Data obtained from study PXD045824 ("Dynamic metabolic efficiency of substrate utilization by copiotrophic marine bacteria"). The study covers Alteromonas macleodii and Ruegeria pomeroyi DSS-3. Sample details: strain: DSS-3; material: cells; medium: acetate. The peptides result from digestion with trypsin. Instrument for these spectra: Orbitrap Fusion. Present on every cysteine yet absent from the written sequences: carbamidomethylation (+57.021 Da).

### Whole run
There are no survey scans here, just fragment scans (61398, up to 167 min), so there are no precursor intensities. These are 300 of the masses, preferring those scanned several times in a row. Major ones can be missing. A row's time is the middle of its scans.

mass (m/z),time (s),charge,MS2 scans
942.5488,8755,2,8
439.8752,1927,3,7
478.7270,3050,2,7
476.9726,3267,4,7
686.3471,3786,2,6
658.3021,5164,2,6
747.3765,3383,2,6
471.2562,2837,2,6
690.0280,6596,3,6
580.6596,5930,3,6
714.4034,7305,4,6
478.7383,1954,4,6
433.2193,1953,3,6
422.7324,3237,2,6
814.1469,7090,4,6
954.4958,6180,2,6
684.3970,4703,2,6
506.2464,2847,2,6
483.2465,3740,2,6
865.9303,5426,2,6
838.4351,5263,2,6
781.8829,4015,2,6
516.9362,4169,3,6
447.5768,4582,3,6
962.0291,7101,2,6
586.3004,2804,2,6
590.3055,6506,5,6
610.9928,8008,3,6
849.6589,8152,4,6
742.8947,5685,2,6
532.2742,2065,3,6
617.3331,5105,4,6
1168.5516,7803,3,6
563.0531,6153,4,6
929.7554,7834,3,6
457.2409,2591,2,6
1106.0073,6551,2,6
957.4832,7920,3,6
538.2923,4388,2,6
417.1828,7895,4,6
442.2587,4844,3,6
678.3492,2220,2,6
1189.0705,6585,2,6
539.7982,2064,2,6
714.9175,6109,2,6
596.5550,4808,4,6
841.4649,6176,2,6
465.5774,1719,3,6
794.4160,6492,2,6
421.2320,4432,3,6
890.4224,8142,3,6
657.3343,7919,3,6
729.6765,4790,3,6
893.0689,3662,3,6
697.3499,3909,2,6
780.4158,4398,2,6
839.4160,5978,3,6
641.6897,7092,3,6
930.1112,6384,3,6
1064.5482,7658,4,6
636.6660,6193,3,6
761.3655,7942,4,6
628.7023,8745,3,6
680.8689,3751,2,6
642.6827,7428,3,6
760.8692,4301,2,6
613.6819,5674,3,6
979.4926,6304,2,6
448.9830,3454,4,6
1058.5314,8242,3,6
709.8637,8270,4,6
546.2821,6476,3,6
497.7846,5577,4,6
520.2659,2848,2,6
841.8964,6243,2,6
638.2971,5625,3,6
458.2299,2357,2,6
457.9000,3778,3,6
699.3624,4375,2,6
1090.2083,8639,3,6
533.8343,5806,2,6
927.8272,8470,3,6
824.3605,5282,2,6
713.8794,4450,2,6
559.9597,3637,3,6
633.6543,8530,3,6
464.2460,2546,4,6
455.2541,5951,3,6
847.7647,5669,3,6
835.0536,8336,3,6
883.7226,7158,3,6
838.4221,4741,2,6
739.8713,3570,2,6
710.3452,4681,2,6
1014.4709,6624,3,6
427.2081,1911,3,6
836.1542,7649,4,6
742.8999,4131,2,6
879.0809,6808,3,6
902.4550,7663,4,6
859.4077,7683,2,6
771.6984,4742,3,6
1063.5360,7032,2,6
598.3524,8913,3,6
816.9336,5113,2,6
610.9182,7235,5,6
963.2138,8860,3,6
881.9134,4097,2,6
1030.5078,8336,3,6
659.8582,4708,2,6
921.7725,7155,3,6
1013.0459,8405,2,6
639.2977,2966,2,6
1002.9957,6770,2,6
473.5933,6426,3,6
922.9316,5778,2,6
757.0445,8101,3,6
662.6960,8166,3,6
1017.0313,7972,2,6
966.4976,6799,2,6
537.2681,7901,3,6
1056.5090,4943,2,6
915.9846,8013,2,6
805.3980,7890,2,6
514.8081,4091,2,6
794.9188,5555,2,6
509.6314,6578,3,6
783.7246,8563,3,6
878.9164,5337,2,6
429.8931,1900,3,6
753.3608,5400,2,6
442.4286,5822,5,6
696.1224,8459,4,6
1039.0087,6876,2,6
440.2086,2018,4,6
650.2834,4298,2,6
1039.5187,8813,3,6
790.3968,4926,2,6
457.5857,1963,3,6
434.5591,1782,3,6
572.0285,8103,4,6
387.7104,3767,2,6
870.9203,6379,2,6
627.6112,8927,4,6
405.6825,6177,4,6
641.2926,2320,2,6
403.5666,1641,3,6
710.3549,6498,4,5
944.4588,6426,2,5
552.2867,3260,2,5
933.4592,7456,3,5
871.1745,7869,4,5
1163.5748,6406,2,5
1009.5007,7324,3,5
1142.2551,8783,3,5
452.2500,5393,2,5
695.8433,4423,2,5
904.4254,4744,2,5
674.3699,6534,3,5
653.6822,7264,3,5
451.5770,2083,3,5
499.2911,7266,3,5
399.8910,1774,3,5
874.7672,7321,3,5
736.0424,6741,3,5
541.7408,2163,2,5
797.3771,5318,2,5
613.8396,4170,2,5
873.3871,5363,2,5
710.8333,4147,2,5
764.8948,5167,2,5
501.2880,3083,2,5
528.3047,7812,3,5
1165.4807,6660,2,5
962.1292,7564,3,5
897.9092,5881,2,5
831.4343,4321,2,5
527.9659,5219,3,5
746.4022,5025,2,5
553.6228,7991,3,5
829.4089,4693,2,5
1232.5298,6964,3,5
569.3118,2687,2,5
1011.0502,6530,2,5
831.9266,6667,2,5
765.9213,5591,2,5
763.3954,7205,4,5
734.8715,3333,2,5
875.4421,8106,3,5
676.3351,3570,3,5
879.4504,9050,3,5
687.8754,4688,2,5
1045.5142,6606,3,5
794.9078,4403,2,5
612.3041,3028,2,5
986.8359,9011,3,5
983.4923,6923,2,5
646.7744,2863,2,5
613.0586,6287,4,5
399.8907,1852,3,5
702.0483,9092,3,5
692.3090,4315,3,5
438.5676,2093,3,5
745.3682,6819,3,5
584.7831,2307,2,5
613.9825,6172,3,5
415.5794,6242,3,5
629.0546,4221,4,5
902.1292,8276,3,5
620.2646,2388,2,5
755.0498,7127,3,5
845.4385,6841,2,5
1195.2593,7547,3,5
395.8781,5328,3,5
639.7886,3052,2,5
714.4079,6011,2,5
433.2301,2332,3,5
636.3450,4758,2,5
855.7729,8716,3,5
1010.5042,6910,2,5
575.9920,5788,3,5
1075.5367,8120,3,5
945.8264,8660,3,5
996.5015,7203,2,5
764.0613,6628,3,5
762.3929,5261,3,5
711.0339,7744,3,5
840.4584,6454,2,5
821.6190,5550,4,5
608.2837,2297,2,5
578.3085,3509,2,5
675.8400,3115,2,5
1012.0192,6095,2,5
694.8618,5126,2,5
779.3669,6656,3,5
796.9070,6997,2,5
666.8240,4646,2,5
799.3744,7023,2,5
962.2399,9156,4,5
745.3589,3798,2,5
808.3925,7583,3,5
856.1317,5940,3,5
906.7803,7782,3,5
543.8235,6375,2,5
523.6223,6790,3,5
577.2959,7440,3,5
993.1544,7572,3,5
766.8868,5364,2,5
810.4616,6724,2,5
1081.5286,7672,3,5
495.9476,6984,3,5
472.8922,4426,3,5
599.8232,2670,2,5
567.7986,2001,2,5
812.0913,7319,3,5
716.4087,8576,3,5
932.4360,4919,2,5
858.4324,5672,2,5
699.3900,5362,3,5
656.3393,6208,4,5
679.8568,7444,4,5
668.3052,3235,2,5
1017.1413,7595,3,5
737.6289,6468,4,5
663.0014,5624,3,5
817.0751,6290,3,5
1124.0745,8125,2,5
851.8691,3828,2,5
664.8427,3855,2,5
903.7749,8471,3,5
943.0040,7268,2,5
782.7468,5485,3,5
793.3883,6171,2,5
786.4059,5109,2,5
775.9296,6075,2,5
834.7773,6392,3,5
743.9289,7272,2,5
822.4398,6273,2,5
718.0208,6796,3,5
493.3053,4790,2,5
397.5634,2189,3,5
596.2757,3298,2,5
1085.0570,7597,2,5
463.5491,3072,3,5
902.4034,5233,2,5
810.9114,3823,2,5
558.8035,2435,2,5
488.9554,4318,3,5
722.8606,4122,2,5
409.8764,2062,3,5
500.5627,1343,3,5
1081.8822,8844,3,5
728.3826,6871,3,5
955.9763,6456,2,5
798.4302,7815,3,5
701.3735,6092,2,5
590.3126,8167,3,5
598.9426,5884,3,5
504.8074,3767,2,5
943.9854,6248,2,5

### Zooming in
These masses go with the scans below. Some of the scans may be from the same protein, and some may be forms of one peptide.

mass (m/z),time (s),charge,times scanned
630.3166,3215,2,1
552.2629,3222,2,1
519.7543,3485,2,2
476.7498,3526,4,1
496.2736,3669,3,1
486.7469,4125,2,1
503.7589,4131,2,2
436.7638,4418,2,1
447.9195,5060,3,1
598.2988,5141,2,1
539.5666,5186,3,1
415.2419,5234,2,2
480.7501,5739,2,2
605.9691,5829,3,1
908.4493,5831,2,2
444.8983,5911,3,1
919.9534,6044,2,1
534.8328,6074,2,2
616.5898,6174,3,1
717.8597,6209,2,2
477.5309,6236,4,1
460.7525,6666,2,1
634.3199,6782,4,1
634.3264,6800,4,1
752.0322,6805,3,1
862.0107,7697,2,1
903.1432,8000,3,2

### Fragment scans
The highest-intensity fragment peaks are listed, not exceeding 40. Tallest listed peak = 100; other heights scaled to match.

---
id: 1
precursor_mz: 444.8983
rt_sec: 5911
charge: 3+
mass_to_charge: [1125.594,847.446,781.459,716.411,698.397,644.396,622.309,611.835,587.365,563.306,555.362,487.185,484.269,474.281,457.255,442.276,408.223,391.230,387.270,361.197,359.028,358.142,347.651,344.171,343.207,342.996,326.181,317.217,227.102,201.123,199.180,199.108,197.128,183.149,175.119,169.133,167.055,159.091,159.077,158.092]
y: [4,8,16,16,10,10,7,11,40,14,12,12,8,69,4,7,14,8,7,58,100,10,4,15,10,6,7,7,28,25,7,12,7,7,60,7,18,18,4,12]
Call: MKPEMELLWR
Conf.: firm, 99%
Next best: none found
Source protein: SMODS and SLOG-associating 2TM effector domain-containing protein (HW564_12305, A0A850LJM4)
Matched peaks:
175.119,y1+
361.197,y2+
474.281,y3+
587.365,y4+
716.411,y5+
847.446,y6+
158.092,y1-NH3+
344.171,y2-NH3+
457.255,y3-NH3+
698.397,y5-H2O+
199.108,int(PE-CO)
227.102,int(PE)
358.142,int(PEM)
487.185,int(PEME)
159.091,imm(W)

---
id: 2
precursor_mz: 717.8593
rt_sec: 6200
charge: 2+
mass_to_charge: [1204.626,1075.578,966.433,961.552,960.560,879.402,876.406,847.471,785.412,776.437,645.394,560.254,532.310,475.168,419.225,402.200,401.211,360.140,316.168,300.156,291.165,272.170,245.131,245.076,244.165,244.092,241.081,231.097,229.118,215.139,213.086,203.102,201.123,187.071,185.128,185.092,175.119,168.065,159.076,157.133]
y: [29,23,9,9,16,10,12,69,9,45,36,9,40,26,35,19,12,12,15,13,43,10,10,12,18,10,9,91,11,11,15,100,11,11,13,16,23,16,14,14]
Call: TEEDLAMLLQSGK
Conf.: firm, 99%
Next best: none found
Source protein: DNA-binding protein, excisionase family (SPO1792, Q5LSH6)
Matched peaks:
291.165,y3+
419.225,y4+
532.310,y5+
645.394,y6+
776.437,y7+
847.471,y8+
960.560,y9+
1075.578,y10+
1204.626,y11+
231.097,b2+
360.140,b3+
475.168,b4+
401.211,y4-H2O+
402.200,y4-NH3+
213.086,b2-H2O+
203.102,a2+
157.133,int(LA-CO)
185.128,int(LA)
201.123,int(DL-CO)
229.118,int(DL)
245.076,int(ED)
245.131,int(ML)
300.156,int(DLA)
316.168,int(LAM)

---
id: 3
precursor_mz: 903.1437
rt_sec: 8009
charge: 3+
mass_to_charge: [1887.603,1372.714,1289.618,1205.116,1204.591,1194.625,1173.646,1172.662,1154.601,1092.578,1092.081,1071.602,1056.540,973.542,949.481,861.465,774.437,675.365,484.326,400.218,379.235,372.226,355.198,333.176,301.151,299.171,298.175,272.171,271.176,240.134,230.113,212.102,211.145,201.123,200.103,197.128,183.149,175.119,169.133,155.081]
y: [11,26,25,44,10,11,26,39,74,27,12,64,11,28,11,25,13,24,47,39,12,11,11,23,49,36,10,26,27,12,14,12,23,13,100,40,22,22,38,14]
Call: unknown

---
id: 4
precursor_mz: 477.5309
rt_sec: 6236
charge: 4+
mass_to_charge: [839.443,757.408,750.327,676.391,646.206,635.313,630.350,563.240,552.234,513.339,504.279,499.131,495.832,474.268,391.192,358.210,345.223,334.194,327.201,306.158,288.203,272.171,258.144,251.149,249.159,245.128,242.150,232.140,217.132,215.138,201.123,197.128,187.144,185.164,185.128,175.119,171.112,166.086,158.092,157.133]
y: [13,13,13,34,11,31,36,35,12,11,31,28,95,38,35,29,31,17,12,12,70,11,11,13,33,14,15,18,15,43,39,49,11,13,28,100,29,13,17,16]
Call: no reliable match

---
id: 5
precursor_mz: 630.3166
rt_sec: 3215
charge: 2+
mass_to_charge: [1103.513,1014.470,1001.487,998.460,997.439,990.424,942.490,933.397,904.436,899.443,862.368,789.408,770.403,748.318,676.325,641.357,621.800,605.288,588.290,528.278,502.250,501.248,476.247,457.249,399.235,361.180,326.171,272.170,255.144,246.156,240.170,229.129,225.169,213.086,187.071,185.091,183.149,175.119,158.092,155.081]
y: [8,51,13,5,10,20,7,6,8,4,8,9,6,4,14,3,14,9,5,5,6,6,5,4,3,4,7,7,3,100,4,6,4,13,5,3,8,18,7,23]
Call: RLEELEEDAR
Conf.: firm, 99%
Next best: none found
Source protein: Phosphoadenosine phosphosulfate reductase (SPO2652, Q5LQ44)
Matched peaks:
175.119,y1+
246.156,y2+
361.180,y3+
990.424,y8+
1103.513,y9+
399.235,b3+
528.278,b4+
641.357,b5+
770.403,b6+
899.443,b7+
1014.470,b8+
158.092,y1-NH3+
229.129,y2-NH3+
997.439,b8-NH3+
621.800,precursor-NH3++
187.071,int(DA)
Likely also present: GPIGANCMANPR, 2+, precursor 629.29. Ions: b2+ 155.081, y2+ 272.170, y4+ 457.249, y5+ 588.290, y6+ 748.318, y7+ 862.368, y8+ 933.397

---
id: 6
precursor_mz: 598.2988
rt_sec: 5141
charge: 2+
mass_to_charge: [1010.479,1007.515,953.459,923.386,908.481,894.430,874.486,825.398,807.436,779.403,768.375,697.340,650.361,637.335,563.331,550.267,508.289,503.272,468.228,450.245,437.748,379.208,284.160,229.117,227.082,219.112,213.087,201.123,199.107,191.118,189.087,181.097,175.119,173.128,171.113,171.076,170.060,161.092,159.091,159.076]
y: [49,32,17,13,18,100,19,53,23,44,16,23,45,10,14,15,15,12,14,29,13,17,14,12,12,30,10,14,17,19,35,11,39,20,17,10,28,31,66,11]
Call: TSIDESIAGFR
Conf.: firm, 99%
Next best: none found
Source protein: Phosphoadenosine phosphosulfate reductase (SPO2652, Q5LQ44)
Matched peaks:
175.119,y1+
379.208,y3+
450.245,y4+
563.331,y5+
650.361,y6+
779.403,y7+
894.430,y8+
1007.515,y9+
189.087,b2+
171.076,b2-H2O+
284.160,b3-H2O+
161.092,a2+
173.128,int(SI-CO)
201.123,int(SI)
229.117,int(ID)
Likely also present: WGQGAFNNFR, 2+, precursor 598.78. Ions: y5+ 697.340, y6+ 768.375, y7+ 825.398, y8+ 953.459, y9+ 1010.479

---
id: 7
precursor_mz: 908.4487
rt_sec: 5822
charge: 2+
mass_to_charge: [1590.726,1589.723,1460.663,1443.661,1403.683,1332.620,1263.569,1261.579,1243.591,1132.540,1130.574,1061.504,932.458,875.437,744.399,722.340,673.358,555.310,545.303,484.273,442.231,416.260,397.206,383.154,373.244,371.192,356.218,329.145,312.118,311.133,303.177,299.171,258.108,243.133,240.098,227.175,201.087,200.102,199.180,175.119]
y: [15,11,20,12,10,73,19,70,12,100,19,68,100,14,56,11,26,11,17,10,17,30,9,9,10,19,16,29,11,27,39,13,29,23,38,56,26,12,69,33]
Call: LLEQAEAEGMAQELGAR
Conf.: firm, 99%
Next best: none found
Source protein: Phosphoadenosine phosphosulfate reductase (SPO2652, Q5LQ44)
Matched peaks:
175.119,y1+
303.177,y3+
416.260,y4+
545.303,y5+
673.358,y6+
744.399,y7+
875.437,y8+
932.458,y9+
1061.504,y10+
1132.540,y11+
1261.579,y12+
1332.620,y13+
1460.663,y14+
1589.723,y15+
227.175,b2+
356.218,b3+
484.273,b4+
555.310,b5+
1443.661,y14-NH3+
199.180,a2+
200.102,int(QA)
201.087,int(AE)
240.098,int(EQ-H2O)
243.133,int(LE)
258.108,int(EQ)
311.133,int(EQA-H2O)
329.145,int(EQA)
371.192,int(LEQ)
442.231,int(LEQA)
1590.726,y15+ isotope

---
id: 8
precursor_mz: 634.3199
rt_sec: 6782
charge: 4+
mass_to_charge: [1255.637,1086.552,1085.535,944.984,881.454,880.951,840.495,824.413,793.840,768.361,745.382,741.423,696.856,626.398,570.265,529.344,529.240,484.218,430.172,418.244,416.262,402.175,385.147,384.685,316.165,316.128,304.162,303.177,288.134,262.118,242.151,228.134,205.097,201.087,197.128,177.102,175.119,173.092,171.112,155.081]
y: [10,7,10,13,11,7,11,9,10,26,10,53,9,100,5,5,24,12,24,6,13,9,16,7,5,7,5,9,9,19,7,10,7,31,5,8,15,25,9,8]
Call: AEAGFGLGALASPHGLGFLPTHEER
Conf.: tentative, 55%
Next best: AEAGFGLGALASPHGLGFIPTHEER - speculative, 30%
The I/L forms fit the peaks equally well.
Source protein: DNA-binding protein, excisionase family (SPO1792, Q5LSH6)
Matched peaks, taking the likeliest candidate:
175.119,y1+
304.162,y2+
570.265,y4+
768.361,y6+
384.685,y6++
881.454,y7+
1085.535,y9+
1255.637,y11+
696.856,y12++
745.382,y13++
824.413,y15++
880.951,y16++
944.984,y18++
201.087,b2+
173.092,a2+
228.134,int(GLG)
242.151,int(LGA)
262.118,int(GFG)

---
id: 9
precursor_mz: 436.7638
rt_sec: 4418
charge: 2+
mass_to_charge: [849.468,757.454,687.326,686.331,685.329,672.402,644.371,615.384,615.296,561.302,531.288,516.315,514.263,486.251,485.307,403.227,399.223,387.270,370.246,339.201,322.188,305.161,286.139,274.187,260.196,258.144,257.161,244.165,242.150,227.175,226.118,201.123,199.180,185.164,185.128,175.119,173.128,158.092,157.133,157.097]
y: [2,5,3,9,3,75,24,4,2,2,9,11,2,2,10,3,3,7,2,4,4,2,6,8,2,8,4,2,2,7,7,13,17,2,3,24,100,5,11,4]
Call: SIGVELVR
Conf.: firm, 99%
Next best: none found
Source protein: peptidoglycan lytic exotransglycosylase (SPO3885, Q5LLN7)
Matched peaks:
175.119,y1+
274.187,y2+
387.270,y3+
516.315,y4+
615.384,y5+
672.402,y6+
201.123,b2+
258.144,b3+
486.251,b5+
158.092,y1-NH3+
257.161,y2-NH3+
370.246,y3-NH3+
339.201,b4-H2O+
173.128,a2+
157.097,int(GV)
286.139,int(GVE)
399.223,int(IGVE)

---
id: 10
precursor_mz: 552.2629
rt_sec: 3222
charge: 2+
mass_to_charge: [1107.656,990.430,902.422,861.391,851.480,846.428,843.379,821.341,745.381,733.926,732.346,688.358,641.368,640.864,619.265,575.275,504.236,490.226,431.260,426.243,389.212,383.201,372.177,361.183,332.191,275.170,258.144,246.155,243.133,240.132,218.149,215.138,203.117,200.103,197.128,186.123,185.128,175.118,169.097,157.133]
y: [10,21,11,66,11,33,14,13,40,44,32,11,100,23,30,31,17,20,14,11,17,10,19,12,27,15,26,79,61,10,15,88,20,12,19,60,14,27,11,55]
Against scan 5, the neutral mass is about 156.11 Da lighter. The peaks in common include that scan's y1+, y2+, y3+ and y8+. Moved by the same mass: that scan's b3+ to 243.133 (b2+ here), b4+ to 372.177 (b3+ here).
Call: LEELEEDAR
Conf.: firm, 99%
Next best: none found
Source protein: Phosphoadenosine phosphosulfate reductase (SPO2652, Q5LQ44)
Matched peaks:
175.118,y1+
246.155,y2+
361.183,y3+
490.226,y4+
619.265,y5+
732.346,y6+
861.391,y7+
990.430,y8+
243.133,b2+
372.177,b3+
843.379,y7-H2O+
215.138,a2+
Likely also present: SGLTGLADNQK, 2+, precursor 552.29. Ions: b3+ 258.144, y2+ 275.170, y3+ 389.212, y4+ 504.236, y5+ 575.275, y6+ 688.358, y7+ 745.381, y8+ 846.428

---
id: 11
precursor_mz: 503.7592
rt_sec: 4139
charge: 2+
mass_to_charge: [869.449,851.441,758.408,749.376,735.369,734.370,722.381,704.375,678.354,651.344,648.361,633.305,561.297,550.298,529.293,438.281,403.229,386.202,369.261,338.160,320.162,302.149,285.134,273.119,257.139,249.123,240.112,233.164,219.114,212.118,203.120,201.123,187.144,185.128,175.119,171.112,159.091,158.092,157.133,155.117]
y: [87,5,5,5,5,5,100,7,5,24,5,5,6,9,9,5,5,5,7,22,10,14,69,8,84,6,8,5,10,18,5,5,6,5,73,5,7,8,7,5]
Call: HFATFIDR
Conf.: firm, 99%
Next best: none found
Source protein: Phosphoadenosine phosphosulfate reductase (SPO2652, Q5LQ44)
Matched peaks:
175.119,y1+
403.229,y3+
550.298,y4+
651.344,y5+
722.381,y6+
869.449,y7+
285.134,b2+
158.092,y1-NH3+
273.119,y2-NH3+
386.202,y3-NH3+
704.375,y6-H2O+
851.441,y7-H2O+
338.160,b3-H2O+
257.139,a2+
219.114,int(FA)
249.123,int(TF)
302.149,int(FAT-H2O)
320.162,int(FAT)

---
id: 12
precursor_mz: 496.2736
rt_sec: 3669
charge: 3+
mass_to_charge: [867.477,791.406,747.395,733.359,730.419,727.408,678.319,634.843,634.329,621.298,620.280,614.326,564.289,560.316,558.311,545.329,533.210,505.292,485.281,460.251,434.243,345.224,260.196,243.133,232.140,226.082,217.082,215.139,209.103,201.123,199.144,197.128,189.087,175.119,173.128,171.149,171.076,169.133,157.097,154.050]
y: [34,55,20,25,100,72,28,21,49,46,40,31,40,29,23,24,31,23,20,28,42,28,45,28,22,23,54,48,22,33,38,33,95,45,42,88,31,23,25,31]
Call: GVYSAHQVSAQVIK
Conf.: tentative, 40%
Next best: none found
Source protein: peptidoglycan lytic exotransglycosylase (SPO3885, Q5LLN7), if the peptide is right
Matched peaks:
260.196,y2+
505.292,y9++
157.097,b2+

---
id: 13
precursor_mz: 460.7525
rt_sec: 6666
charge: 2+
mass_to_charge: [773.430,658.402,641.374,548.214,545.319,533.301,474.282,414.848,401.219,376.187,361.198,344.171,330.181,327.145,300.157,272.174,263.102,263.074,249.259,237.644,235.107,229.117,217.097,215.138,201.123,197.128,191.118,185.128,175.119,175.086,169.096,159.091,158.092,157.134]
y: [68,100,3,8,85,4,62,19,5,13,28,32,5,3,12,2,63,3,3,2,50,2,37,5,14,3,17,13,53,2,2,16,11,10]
Call: FDLAIWR
Conf.: firm, 99%
Next best: none found
Source protein: DNA-binding protein, excisionase family (SPO1792, Q5LSH6)
Matched peaks:
175.119,y1+
361.198,y2+
474.282,y3+
545.319,y4+
658.402,y5+
773.430,y6+
263.102,b2+
376.187,b3+
158.092,y1-NH3+
344.171,y2-NH3+
641.374,y5-NH3+
235.107,a2+
157.134,int(LA-CO)
185.128,int(LA)
201.123,int(DL-CO)
229.117,int(DL)
300.157,int(DLA)
159.091,imm(W)

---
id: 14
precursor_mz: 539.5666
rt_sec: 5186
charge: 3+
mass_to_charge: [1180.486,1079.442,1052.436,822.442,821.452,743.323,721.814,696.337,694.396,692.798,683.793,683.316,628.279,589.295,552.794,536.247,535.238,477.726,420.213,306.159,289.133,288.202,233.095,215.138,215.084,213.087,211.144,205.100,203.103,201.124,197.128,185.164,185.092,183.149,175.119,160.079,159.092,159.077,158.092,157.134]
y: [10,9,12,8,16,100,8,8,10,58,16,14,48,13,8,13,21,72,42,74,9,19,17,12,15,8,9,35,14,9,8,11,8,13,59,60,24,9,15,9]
Call: MTEWDDRFTEMR
Conf.: firm, 99%
Next best: none found
Source protein: Phosphoadenosine phosphosulfate reductase (SPO2652, Q5LQ44)
Matched peaks:
175.119,y1+
306.159,y2+
536.247,y4+
683.316,y5+
420.213,y6++
477.726,y7++
535.238,y8++
628.279,y9++
692.798,y10++
743.323,y11++
233.095,b2+
158.092,y1-NH3+
289.133,y2-NH3+
1052.436,y8-NH3+
683.793,y10-H2O++
215.084,b2-H2O+
205.100,a2+
159.092,imm(W)

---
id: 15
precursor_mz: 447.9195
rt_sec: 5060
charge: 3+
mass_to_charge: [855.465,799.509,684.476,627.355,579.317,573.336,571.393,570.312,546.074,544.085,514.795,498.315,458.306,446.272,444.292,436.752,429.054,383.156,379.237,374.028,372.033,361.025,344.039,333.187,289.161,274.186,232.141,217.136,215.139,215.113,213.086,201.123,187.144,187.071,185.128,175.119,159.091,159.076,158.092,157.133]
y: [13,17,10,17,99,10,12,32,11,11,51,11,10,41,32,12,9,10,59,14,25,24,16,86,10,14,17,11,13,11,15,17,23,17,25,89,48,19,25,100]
Call: AIEGVDLEALRR
Conf.: good, 90%
Next best: none found
Source protein: SMODS and SLOG-associating 2TM effector domain-containing protein (HW564_12305, A0A850LJM4)
Matched peaks:
175.119,y1+
379.237,y6++
436.752,y7++
514.795,y9++
579.317,y10++
185.128,b2+
158.092,y1-NH3+
498.315,y4-NH3+
627.355,y5-NH3+
855.465,y7-NH3+
570.312,y10-H2O++
157.133,a2+
159.076,int(EG-CO)
187.071,int(EG)

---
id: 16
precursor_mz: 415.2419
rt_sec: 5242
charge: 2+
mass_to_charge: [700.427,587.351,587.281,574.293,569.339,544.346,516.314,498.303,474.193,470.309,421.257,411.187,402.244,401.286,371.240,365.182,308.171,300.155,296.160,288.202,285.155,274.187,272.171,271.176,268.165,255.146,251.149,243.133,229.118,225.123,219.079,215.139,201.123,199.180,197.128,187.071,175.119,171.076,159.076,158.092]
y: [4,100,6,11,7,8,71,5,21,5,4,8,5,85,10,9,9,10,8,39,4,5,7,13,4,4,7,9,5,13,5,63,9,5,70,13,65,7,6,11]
Call: ELADLLR
Conf.: firm, 98%
Next best: none found
Source protein: DNA-binding protein, excisionase family (SPO1792, Q5LSH6)
Matched peaks:
175.119,y1+
288.202,y2+
401.286,y3+
516.314,y4+
587.351,y5+
243.133,b2+
158.092,y1-NH3+
271.176,y2-NH3+
498.303,y4-H2O+
569.339,y5-H2O+
225.123,b2-H2O+
296.160,b3-H2O+
411.187,b4-H2O+
215.139,a2+
159.076,int(AD-CO)
187.071,int(AD)
201.123,int(DL-CO)
229.118,int(DL)
300.155,int(LAD)
Likely also present: LHGLVFGDLNR, 3+, precursor 414.23. Ions: b2+ 251.149, b3+ 308.171, y3+ 402.244, b4+ 421.257, y5+ 574.293

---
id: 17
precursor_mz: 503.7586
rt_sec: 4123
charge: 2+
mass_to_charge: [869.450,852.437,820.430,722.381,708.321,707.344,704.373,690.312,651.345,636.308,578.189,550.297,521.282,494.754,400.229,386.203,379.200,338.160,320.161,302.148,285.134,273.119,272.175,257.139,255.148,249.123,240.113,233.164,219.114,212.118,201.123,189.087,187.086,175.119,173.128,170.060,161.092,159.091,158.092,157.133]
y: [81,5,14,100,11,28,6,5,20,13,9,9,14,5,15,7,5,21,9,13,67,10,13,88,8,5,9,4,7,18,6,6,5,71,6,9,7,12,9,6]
The same precursor as scan 11 and at about the same time. Shared peaks include that scan's b2+, y1+, y4+, y5+, y6+ and y7+.
Call: HFATFIDR
Conf.: firm, 99%
Next best: none found
Source protein: Phosphoadenosine phosphosulfate reductase (SPO2652, Q5LQ44)
Matched peaks:
175.119,y1+
550.297,y4+
651.345,y5+
722.381,y6+
869.450,y7+
285.134,b2+
158.092,y1-NH3+
273.119,y2-NH3+
386.203,y3-NH3+
704.373,y6-H2O+
338.160,b3-H2O+
257.139,a2+
494.754,precursor-H2O++
219.114,int(FA)
249.123,int(TF)
302.148,int(FAT-H2O)
320.161,int(FAT)

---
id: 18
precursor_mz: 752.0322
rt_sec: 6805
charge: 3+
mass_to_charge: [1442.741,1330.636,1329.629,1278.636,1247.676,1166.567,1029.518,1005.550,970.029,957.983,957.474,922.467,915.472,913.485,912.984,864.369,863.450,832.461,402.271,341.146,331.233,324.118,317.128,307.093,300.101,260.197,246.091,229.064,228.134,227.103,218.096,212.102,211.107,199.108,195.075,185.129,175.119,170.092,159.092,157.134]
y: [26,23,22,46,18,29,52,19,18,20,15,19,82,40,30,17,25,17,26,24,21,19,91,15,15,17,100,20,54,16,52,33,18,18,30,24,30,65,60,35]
Call: NPEAGTELLYHNPSYVFFR
Conf.: good, 90%
Next best: none found
Source protein: peptidoglycan lytic exotransglycosylase (SPO3885, Q5LLN7)
Matched peaks:
175.119,y1+
915.472,y7+
1029.518,y8+
1166.567,y9+
1329.629,y10+
1442.741,y11+
957.474,y16++
212.102,b2+
341.146,b3+
195.075,b2-NH3+
324.118,b3-NH3+
957.983,y16++ isotope
1330.636,y10+ isotope

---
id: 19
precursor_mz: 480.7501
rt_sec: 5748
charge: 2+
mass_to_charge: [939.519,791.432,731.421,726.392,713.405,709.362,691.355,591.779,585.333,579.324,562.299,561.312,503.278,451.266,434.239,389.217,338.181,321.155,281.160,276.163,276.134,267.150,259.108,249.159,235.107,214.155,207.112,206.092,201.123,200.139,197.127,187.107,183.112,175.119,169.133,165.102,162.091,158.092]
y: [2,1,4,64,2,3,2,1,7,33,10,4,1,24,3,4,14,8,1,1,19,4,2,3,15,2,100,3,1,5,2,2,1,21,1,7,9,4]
Call: SFFQIYR
Conf.: firm, 99%
Next best: none found
Source protein: Phosphoadenosine phosphosulfate reductase (SPO2652, Q5LQ44)
Matched peaks:
175.119,y1+
338.181,y2+
451.266,y3+
579.324,y4+
726.392,y5+
235.107,b2+
158.092,y1-NH3+
321.155,y2-NH3+
434.239,y3-NH3+
561.312,y4-H2O+
562.299,y4-NH3+
709.362,y5-NH3+
207.112,a2+
276.134,int(FQ)
389.217,int(FQI)

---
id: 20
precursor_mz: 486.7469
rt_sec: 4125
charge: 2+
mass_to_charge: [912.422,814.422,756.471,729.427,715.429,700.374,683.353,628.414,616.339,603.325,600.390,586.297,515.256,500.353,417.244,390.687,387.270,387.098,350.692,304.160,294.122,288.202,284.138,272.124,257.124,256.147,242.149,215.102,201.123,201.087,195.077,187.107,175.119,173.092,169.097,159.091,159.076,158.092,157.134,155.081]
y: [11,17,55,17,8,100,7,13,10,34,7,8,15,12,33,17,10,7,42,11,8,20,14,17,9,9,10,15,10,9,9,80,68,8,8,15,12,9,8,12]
Call: ASNPWLER
Conf.: firm, 99%
Next best: none found
Source protein: peptidoglycan lytic exotransglycosylase (SPO3885, Q5LLN7)
Matched peaks:
175.119,y1+
304.160,y2+
417.244,y3+
603.325,y4+
700.374,y5+
350.692,y5++
814.422,y6+
159.076,b2+
158.092,y1-NH3+
586.297,y4-NH3+
683.353,y5-NH3+
284.138,int(PW)
159.091,imm(W)

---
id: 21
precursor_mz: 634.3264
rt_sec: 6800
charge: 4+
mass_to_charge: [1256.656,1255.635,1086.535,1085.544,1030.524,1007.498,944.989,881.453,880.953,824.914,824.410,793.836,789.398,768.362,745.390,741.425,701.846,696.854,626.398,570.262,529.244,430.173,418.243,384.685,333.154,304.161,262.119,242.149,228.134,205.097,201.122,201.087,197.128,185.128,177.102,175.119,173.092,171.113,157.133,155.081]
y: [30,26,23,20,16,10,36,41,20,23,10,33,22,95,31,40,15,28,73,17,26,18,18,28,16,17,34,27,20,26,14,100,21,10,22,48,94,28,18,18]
Call: AEAGFGLGALASPHGLGFLPTHEER
Conf.: fair, 65%
Next best: AEAGFGLGALASPHGLGFIPTHEER - speculative, 35%
The I/L forms fit the peaks equally well.
Source protein: DNA-binding protein, excisionase family (SPO1792, Q5LSH6)
Matched peaks, taking the likeliest candidate:
175.119,y1+
304.161,y2+
570.262,y4+
768.362,y6+
384.685,y6++
881.453,y7+
1085.544,y9+
1255.635,y11+
696.854,y12++
745.390,y13++
824.410,y15++
880.953,y16++
944.989,y18++
201.087,b2+
173.092,a2+
157.133,int(AL-CO)
171.113,int(GL)
177.102,int(GF-CO)
185.128,int(AL)
205.097,int(GF)
228.134,int(GLG)
242.149,int(LGA)
262.119,int(GFG)
333.154,int(AGFG)

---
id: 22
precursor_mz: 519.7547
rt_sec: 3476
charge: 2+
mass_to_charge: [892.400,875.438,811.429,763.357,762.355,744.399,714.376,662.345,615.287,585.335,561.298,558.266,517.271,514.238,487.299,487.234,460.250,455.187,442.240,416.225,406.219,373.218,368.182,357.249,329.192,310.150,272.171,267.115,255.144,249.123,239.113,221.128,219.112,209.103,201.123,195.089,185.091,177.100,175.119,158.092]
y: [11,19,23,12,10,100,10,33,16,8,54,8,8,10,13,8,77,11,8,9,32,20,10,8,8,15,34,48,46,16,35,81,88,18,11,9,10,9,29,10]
Call: YMGAELQAR
Conf.: firm, 99%
Next best: none found
Source protein: Phosphoadenosine phosphosulfate reductase (SPO2652, Q5LQ44)
Matched peaks:
175.119,y1+
487.299,y4+
744.399,y7+
875.438,y8+
158.092,y1-NH3+
267.115,a2+
Likely also present: TFTHAGFETTSTPR, 3+, precursor 518.25. Ions: b2+ 249.123, y2+ 272.171, y3+ 373.218, y4+ 460.250, b5+ 558.266, y5+ 561.298, b6+ 615.287, y6+ 662.345, b7+ 762.355

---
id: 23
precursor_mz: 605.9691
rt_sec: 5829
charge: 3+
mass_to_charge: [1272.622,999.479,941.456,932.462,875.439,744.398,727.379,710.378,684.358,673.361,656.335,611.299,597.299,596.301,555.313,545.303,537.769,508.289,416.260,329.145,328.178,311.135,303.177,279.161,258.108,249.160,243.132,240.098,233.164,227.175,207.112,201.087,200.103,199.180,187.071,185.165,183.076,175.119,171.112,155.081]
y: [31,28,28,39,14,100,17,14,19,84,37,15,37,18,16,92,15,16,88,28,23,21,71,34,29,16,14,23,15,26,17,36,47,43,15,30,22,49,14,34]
Same neutral mass as scan 7, at another charge and at about the same time. Shared peaks include scan 7's y1+, y3+, y4+, y5+, y6+, y7+, y8+ and y9+.
Call: LLEQAEAEGMAQELGAR
Conf.: firm, 99%
Next best: none found
Source protein: Phosphoadenosine phosphosulfate reductase (SPO2652, Q5LQ44)
Matched peaks:
175.119,y1+
303.177,y3+
416.260,y4+
545.303,y5+
673.361,y6+
744.398,y7+
875.439,y8+
932.462,y9+
227.175,b2+
555.313,b5+
684.358,b6+
941.456,b9+
656.335,y6-NH3+
328.178,y6-H2O++
727.379,y7-NH3+
199.180,a2+
171.112,int(LG)
183.076,int(AE-H2O)
187.071,int(EG)
200.103,int(QA)
201.087,int(AE)
240.098,int(EQ-H2O)
243.132,int(LE)
258.108,int(EQ)
311.135,int(EQA-H2O)
329.145,int(EQA)

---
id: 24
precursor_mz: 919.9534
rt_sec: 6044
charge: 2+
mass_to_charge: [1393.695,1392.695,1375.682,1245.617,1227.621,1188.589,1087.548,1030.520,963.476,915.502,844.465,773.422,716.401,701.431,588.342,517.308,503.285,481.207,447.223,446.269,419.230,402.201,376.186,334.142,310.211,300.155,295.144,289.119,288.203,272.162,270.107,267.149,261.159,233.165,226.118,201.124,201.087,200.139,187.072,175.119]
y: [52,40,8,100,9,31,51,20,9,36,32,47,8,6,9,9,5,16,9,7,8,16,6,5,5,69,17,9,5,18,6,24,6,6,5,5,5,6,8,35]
Call: ADIFFGTGDAAGQAAGTLR
Conf.: firm, 99%
Next best: none found
Source protein: peptidoglycan lytic exotransglycosylase (SPO3885, Q5LLN7)
Matched peaks:
175.119,y1+
288.203,y2+
446.269,y4+
517.308,y5+
588.342,y6+
716.401,y7+
773.422,y8+
844.465,y9+
915.502,y10+
1030.520,y11+
1087.548,y12+
1188.589,y13+
1245.617,y14+
1392.695,y15+
187.072,b2+
300.155,b3+
447.223,b4+
1227.621,y14-H2O+
1375.682,y15-NH3+
272.162,a3+
419.230,a4+
233.165,int(IF-CO)
261.159,int(IF)
267.149,int(FF-CO)
295.144,int(FF)
376.186,int(DIF)
1393.695,y15+ isotope

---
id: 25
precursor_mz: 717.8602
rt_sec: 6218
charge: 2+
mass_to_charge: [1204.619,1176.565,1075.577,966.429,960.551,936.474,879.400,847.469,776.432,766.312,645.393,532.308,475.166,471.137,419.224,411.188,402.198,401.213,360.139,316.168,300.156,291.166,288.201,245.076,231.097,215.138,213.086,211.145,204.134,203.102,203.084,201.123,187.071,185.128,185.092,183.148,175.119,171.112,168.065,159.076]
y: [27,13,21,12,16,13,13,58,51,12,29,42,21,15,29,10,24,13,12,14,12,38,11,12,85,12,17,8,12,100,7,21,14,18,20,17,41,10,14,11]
The same precursor as scan 2 and at about the same time. The peaks in common include that scan's y4+, y5+, y6+, y7+, y8+, y9+, y10+ and y11+.
Call: TEEDLAMLLQSGK
Conf.: firm, 99%
Next best: none found
Source protein: DNA-binding protein, excisionase family (SPO1792, Q5LSH6)
Matched peaks:
204.134,y2+
291.166,y3+
419.224,y4+
532.308,y5+
645.393,y6+
776.432,y7+
847.469,y8+
960.551,y9+
1075.577,y10+
1204.619,y11+
231.097,b2+
360.139,b3+
475.166,b4+
401.213,y4-H2O+
402.198,y4-NH3+
213.086,b2-H2O+
203.102,a2+
185.128,int(LA)
203.084,int(AM)
245.076,int(ED)
300.156,int(DLA)
316.168,int(LAM)

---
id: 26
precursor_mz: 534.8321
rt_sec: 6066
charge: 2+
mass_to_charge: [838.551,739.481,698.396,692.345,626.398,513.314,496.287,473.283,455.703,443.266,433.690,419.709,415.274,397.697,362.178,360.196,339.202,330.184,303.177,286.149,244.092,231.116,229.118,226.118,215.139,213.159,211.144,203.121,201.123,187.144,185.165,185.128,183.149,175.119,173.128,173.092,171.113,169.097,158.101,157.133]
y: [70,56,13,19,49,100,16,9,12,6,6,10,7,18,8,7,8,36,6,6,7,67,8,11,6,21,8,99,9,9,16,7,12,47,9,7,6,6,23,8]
Call: MVVLLPIQR
Conf.: firm, 99%
Next best: none found
Source protein: peptidoglycan lytic exotransglycosylase (SPO3885, Q5LLN7)
Matched peaks:
175.119,y1+
303.177,y2+
513.314,y4+
626.398,y5+
739.481,y6+
838.551,y7+
231.116,b2+
330.184,b3+
443.266,b4+
286.149,y2-NH3+
496.287,y4-NH3+
203.121,a2+
415.274,a4+
183.149,int(LP-CO)
185.165,int(VL-CO)
211.144,int(LP)
213.159,int(VL)
339.202,int(PIQ)

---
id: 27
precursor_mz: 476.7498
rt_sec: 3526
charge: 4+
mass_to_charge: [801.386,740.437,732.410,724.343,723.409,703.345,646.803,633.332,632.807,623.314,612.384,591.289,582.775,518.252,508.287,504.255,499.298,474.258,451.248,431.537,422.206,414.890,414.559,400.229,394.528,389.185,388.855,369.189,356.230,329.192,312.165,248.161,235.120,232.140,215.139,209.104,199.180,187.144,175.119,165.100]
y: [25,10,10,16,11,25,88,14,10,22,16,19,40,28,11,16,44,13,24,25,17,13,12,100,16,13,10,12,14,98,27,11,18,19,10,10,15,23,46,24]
Call: PDRPAYTPHEQLVAPGR
Conf.: firm, 99%
Next best: none found
Source protein: CAAX amino terminal protease family protein (SPO3816, Q5LLV5)
Matched peaks:
175.119,y1+
232.140,y2+
329.192,y3+
165.100,y3++
400.229,y4+
499.298,y5+
612.384,y6+
740.437,y7+
369.189,b3+
801.386,b7+
518.252,b9++
582.775,b10++
388.855,b10+++
646.803,b11++
431.537,b11+++
703.345,b12++
312.165,y3-NH3+
723.409,y7-NH3+
235.120,int(PH)

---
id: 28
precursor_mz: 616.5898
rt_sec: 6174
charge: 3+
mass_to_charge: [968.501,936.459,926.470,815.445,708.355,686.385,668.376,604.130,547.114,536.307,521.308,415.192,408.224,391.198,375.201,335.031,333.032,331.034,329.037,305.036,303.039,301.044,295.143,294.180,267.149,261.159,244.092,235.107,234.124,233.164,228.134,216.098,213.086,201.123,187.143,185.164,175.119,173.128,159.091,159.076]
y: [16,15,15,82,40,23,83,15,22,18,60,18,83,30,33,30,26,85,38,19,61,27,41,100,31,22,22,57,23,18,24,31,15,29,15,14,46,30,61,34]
Call: unidentified

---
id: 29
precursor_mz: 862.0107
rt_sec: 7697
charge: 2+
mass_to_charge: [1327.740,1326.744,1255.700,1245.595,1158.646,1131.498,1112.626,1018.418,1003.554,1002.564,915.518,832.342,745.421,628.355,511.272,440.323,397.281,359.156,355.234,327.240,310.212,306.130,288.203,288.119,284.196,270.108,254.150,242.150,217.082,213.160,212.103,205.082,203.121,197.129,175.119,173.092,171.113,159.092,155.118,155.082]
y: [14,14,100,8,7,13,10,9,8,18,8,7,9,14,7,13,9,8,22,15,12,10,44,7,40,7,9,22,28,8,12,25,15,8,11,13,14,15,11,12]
Call: GLLLAPGVSGITGLADLR
Conf.: firm, 99%
Next best: none found
Source protein: DNA-binding protein, excisionase family (SPO1792, Q5LSH6)
Matched peaks:
175.119,y1+
288.203,y2+
745.421,y7+
915.518,y9+
1002.564,y10+
1158.646,y12+
1255.700,y13+
628.355,y13++
1326.744,y14+
171.113,b2+
284.196,b3+
397.281,b4+
155.082,int(PG)
242.150,int(GLA)
254.150,int(PGV)
1327.740,y14+ isotope

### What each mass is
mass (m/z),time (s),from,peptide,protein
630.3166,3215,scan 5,RLEELEEDAR,Phosphoadenosine phosphosulfate reductase (Q5LQ44)
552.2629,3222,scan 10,LEELEEDAR,Phosphoadenosine phosphosulfate reductase (Q5LQ44)
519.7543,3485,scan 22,YMGAELQAR,Phosphoadenosine phosphosulfate reductase (Q5LQ44)
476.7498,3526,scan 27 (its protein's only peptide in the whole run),PDRPAYTPHEQLVAPGR,CAAX amino terminal protease family protein (Q5LLV5) (rests on one peptide)
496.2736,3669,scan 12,GVYSAHQVSAQVIK (only a guess),"peptidoglycan lytic exotransglycosylase (Q5LLN7), if the peptide is right"
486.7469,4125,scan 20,ASNPWLER,peptidoglycan lytic exotransglycosylase (Q5LLN7)
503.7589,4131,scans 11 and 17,HFATFIDR,Phosphoadenosine phosphosulfate reductase (Q5LQ44)
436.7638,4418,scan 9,SIGVELVR,peptidoglycan lytic exotransglycosylase (Q5LLN7)
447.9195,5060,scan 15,AIEGVDLEALRR,SMODS and SLOG-associating 2TM effector domain-containing protein (A0A850LJM4)
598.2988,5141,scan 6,TSIDESIAGFR,Phosphoadenosine phosphosulfate reductase (Q5LQ44)
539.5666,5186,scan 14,MTEWDDRFTEMR,Phosphoadenosine phosphosulfate reductase (Q5LQ44)
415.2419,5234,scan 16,ELADLLR,"DNA-binding protein, excisionase family (Q5LSH6)"
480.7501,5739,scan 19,SFFQIYR,Phosphoadenosine phosphosulfate reductase (Q5LQ44)
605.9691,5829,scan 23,LLEQAEAEGMAQELGAR,Phosphoadenosine phosphosulfate reductase (Q5LQ44)
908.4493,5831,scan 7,LLEQAEAEGMAQELGAR,Phosphoadenosine phosphosulfate reductase (Q5LQ44)
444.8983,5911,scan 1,MKPEMELLWR,SMODS and SLOG-associating 2TM effector domain-containing protein (A0A850LJM4)
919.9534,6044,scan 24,ADIFFGTGDAAGQAAGTLR,peptidoglycan lytic exotransglycosylase (Q5LLN7)
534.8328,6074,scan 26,MVVLLPIQR,peptidoglycan lytic exotransglycosylase (Q5LLN7)
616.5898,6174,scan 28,no label,-
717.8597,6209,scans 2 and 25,TEEDLAMLLQSGK,"DNA-binding protein, excisionase family (Q5LSH6)"
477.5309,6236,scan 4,no label,-
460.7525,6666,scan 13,FDLAIWR,"DNA-binding protein, excisionase family (Q5LSH6)"
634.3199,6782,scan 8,AEAGFGLGALASPHGLGFLPTHEER (I or L uncertain),"DNA-binding protein, excisionase family (Q5LSH6)"
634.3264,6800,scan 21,AEAGFGLGALASPHGLGFLPTHEER (I or L uncertain),"DNA-binding protein, excisionase family (Q5LSH6)"
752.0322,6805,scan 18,NPEAGTELLYHNPSYVFFR,peptidoglycan lytic exotransglycosylase (Q5LLN7)
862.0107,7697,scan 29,GLLLAPGVSGITGLADLR,"DNA-binding protein, excisionase family (Q5LSH6)"
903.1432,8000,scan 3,no label,-

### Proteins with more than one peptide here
- Scans 1 and 15: 2 peptides of SMODS and SLOG-associating 2TM effector domain-containing protein (HW564_12305, A0A850LJM4). These scans cover residues 1-10 and 96-107 of its 148 residues.
- Scans 2, 8, 13, 16, 21, 25 and 29: 5 peptides of DNA-binding protein, excisionase family (SPO1792, Q5LSH6). These scans cover residues 9-15, 144-161 and 201-245 of its 290 residues.
- Scans 5, 6, 7, 10, 11, 14, 17, 19, 22 and 23: 8 peptides of Phosphoadenosine phosphosulfate reductase (SPO2652, Q5LQ44). These scans cover residues 6-16, 24-48, 156-167, 218-226, 249-255 and 299-308 of its 319 residues.
- Scans 9, 18, 20, 24 and 26: 5 peptides of peptidoglycan lytic exotransglycosylase (SPO3885, Q5LLN7). These scans cover residues 128-135, 193-200, 221-239, 306-324 and 329-337 of its 346 residues. Scan 12 may belong here too.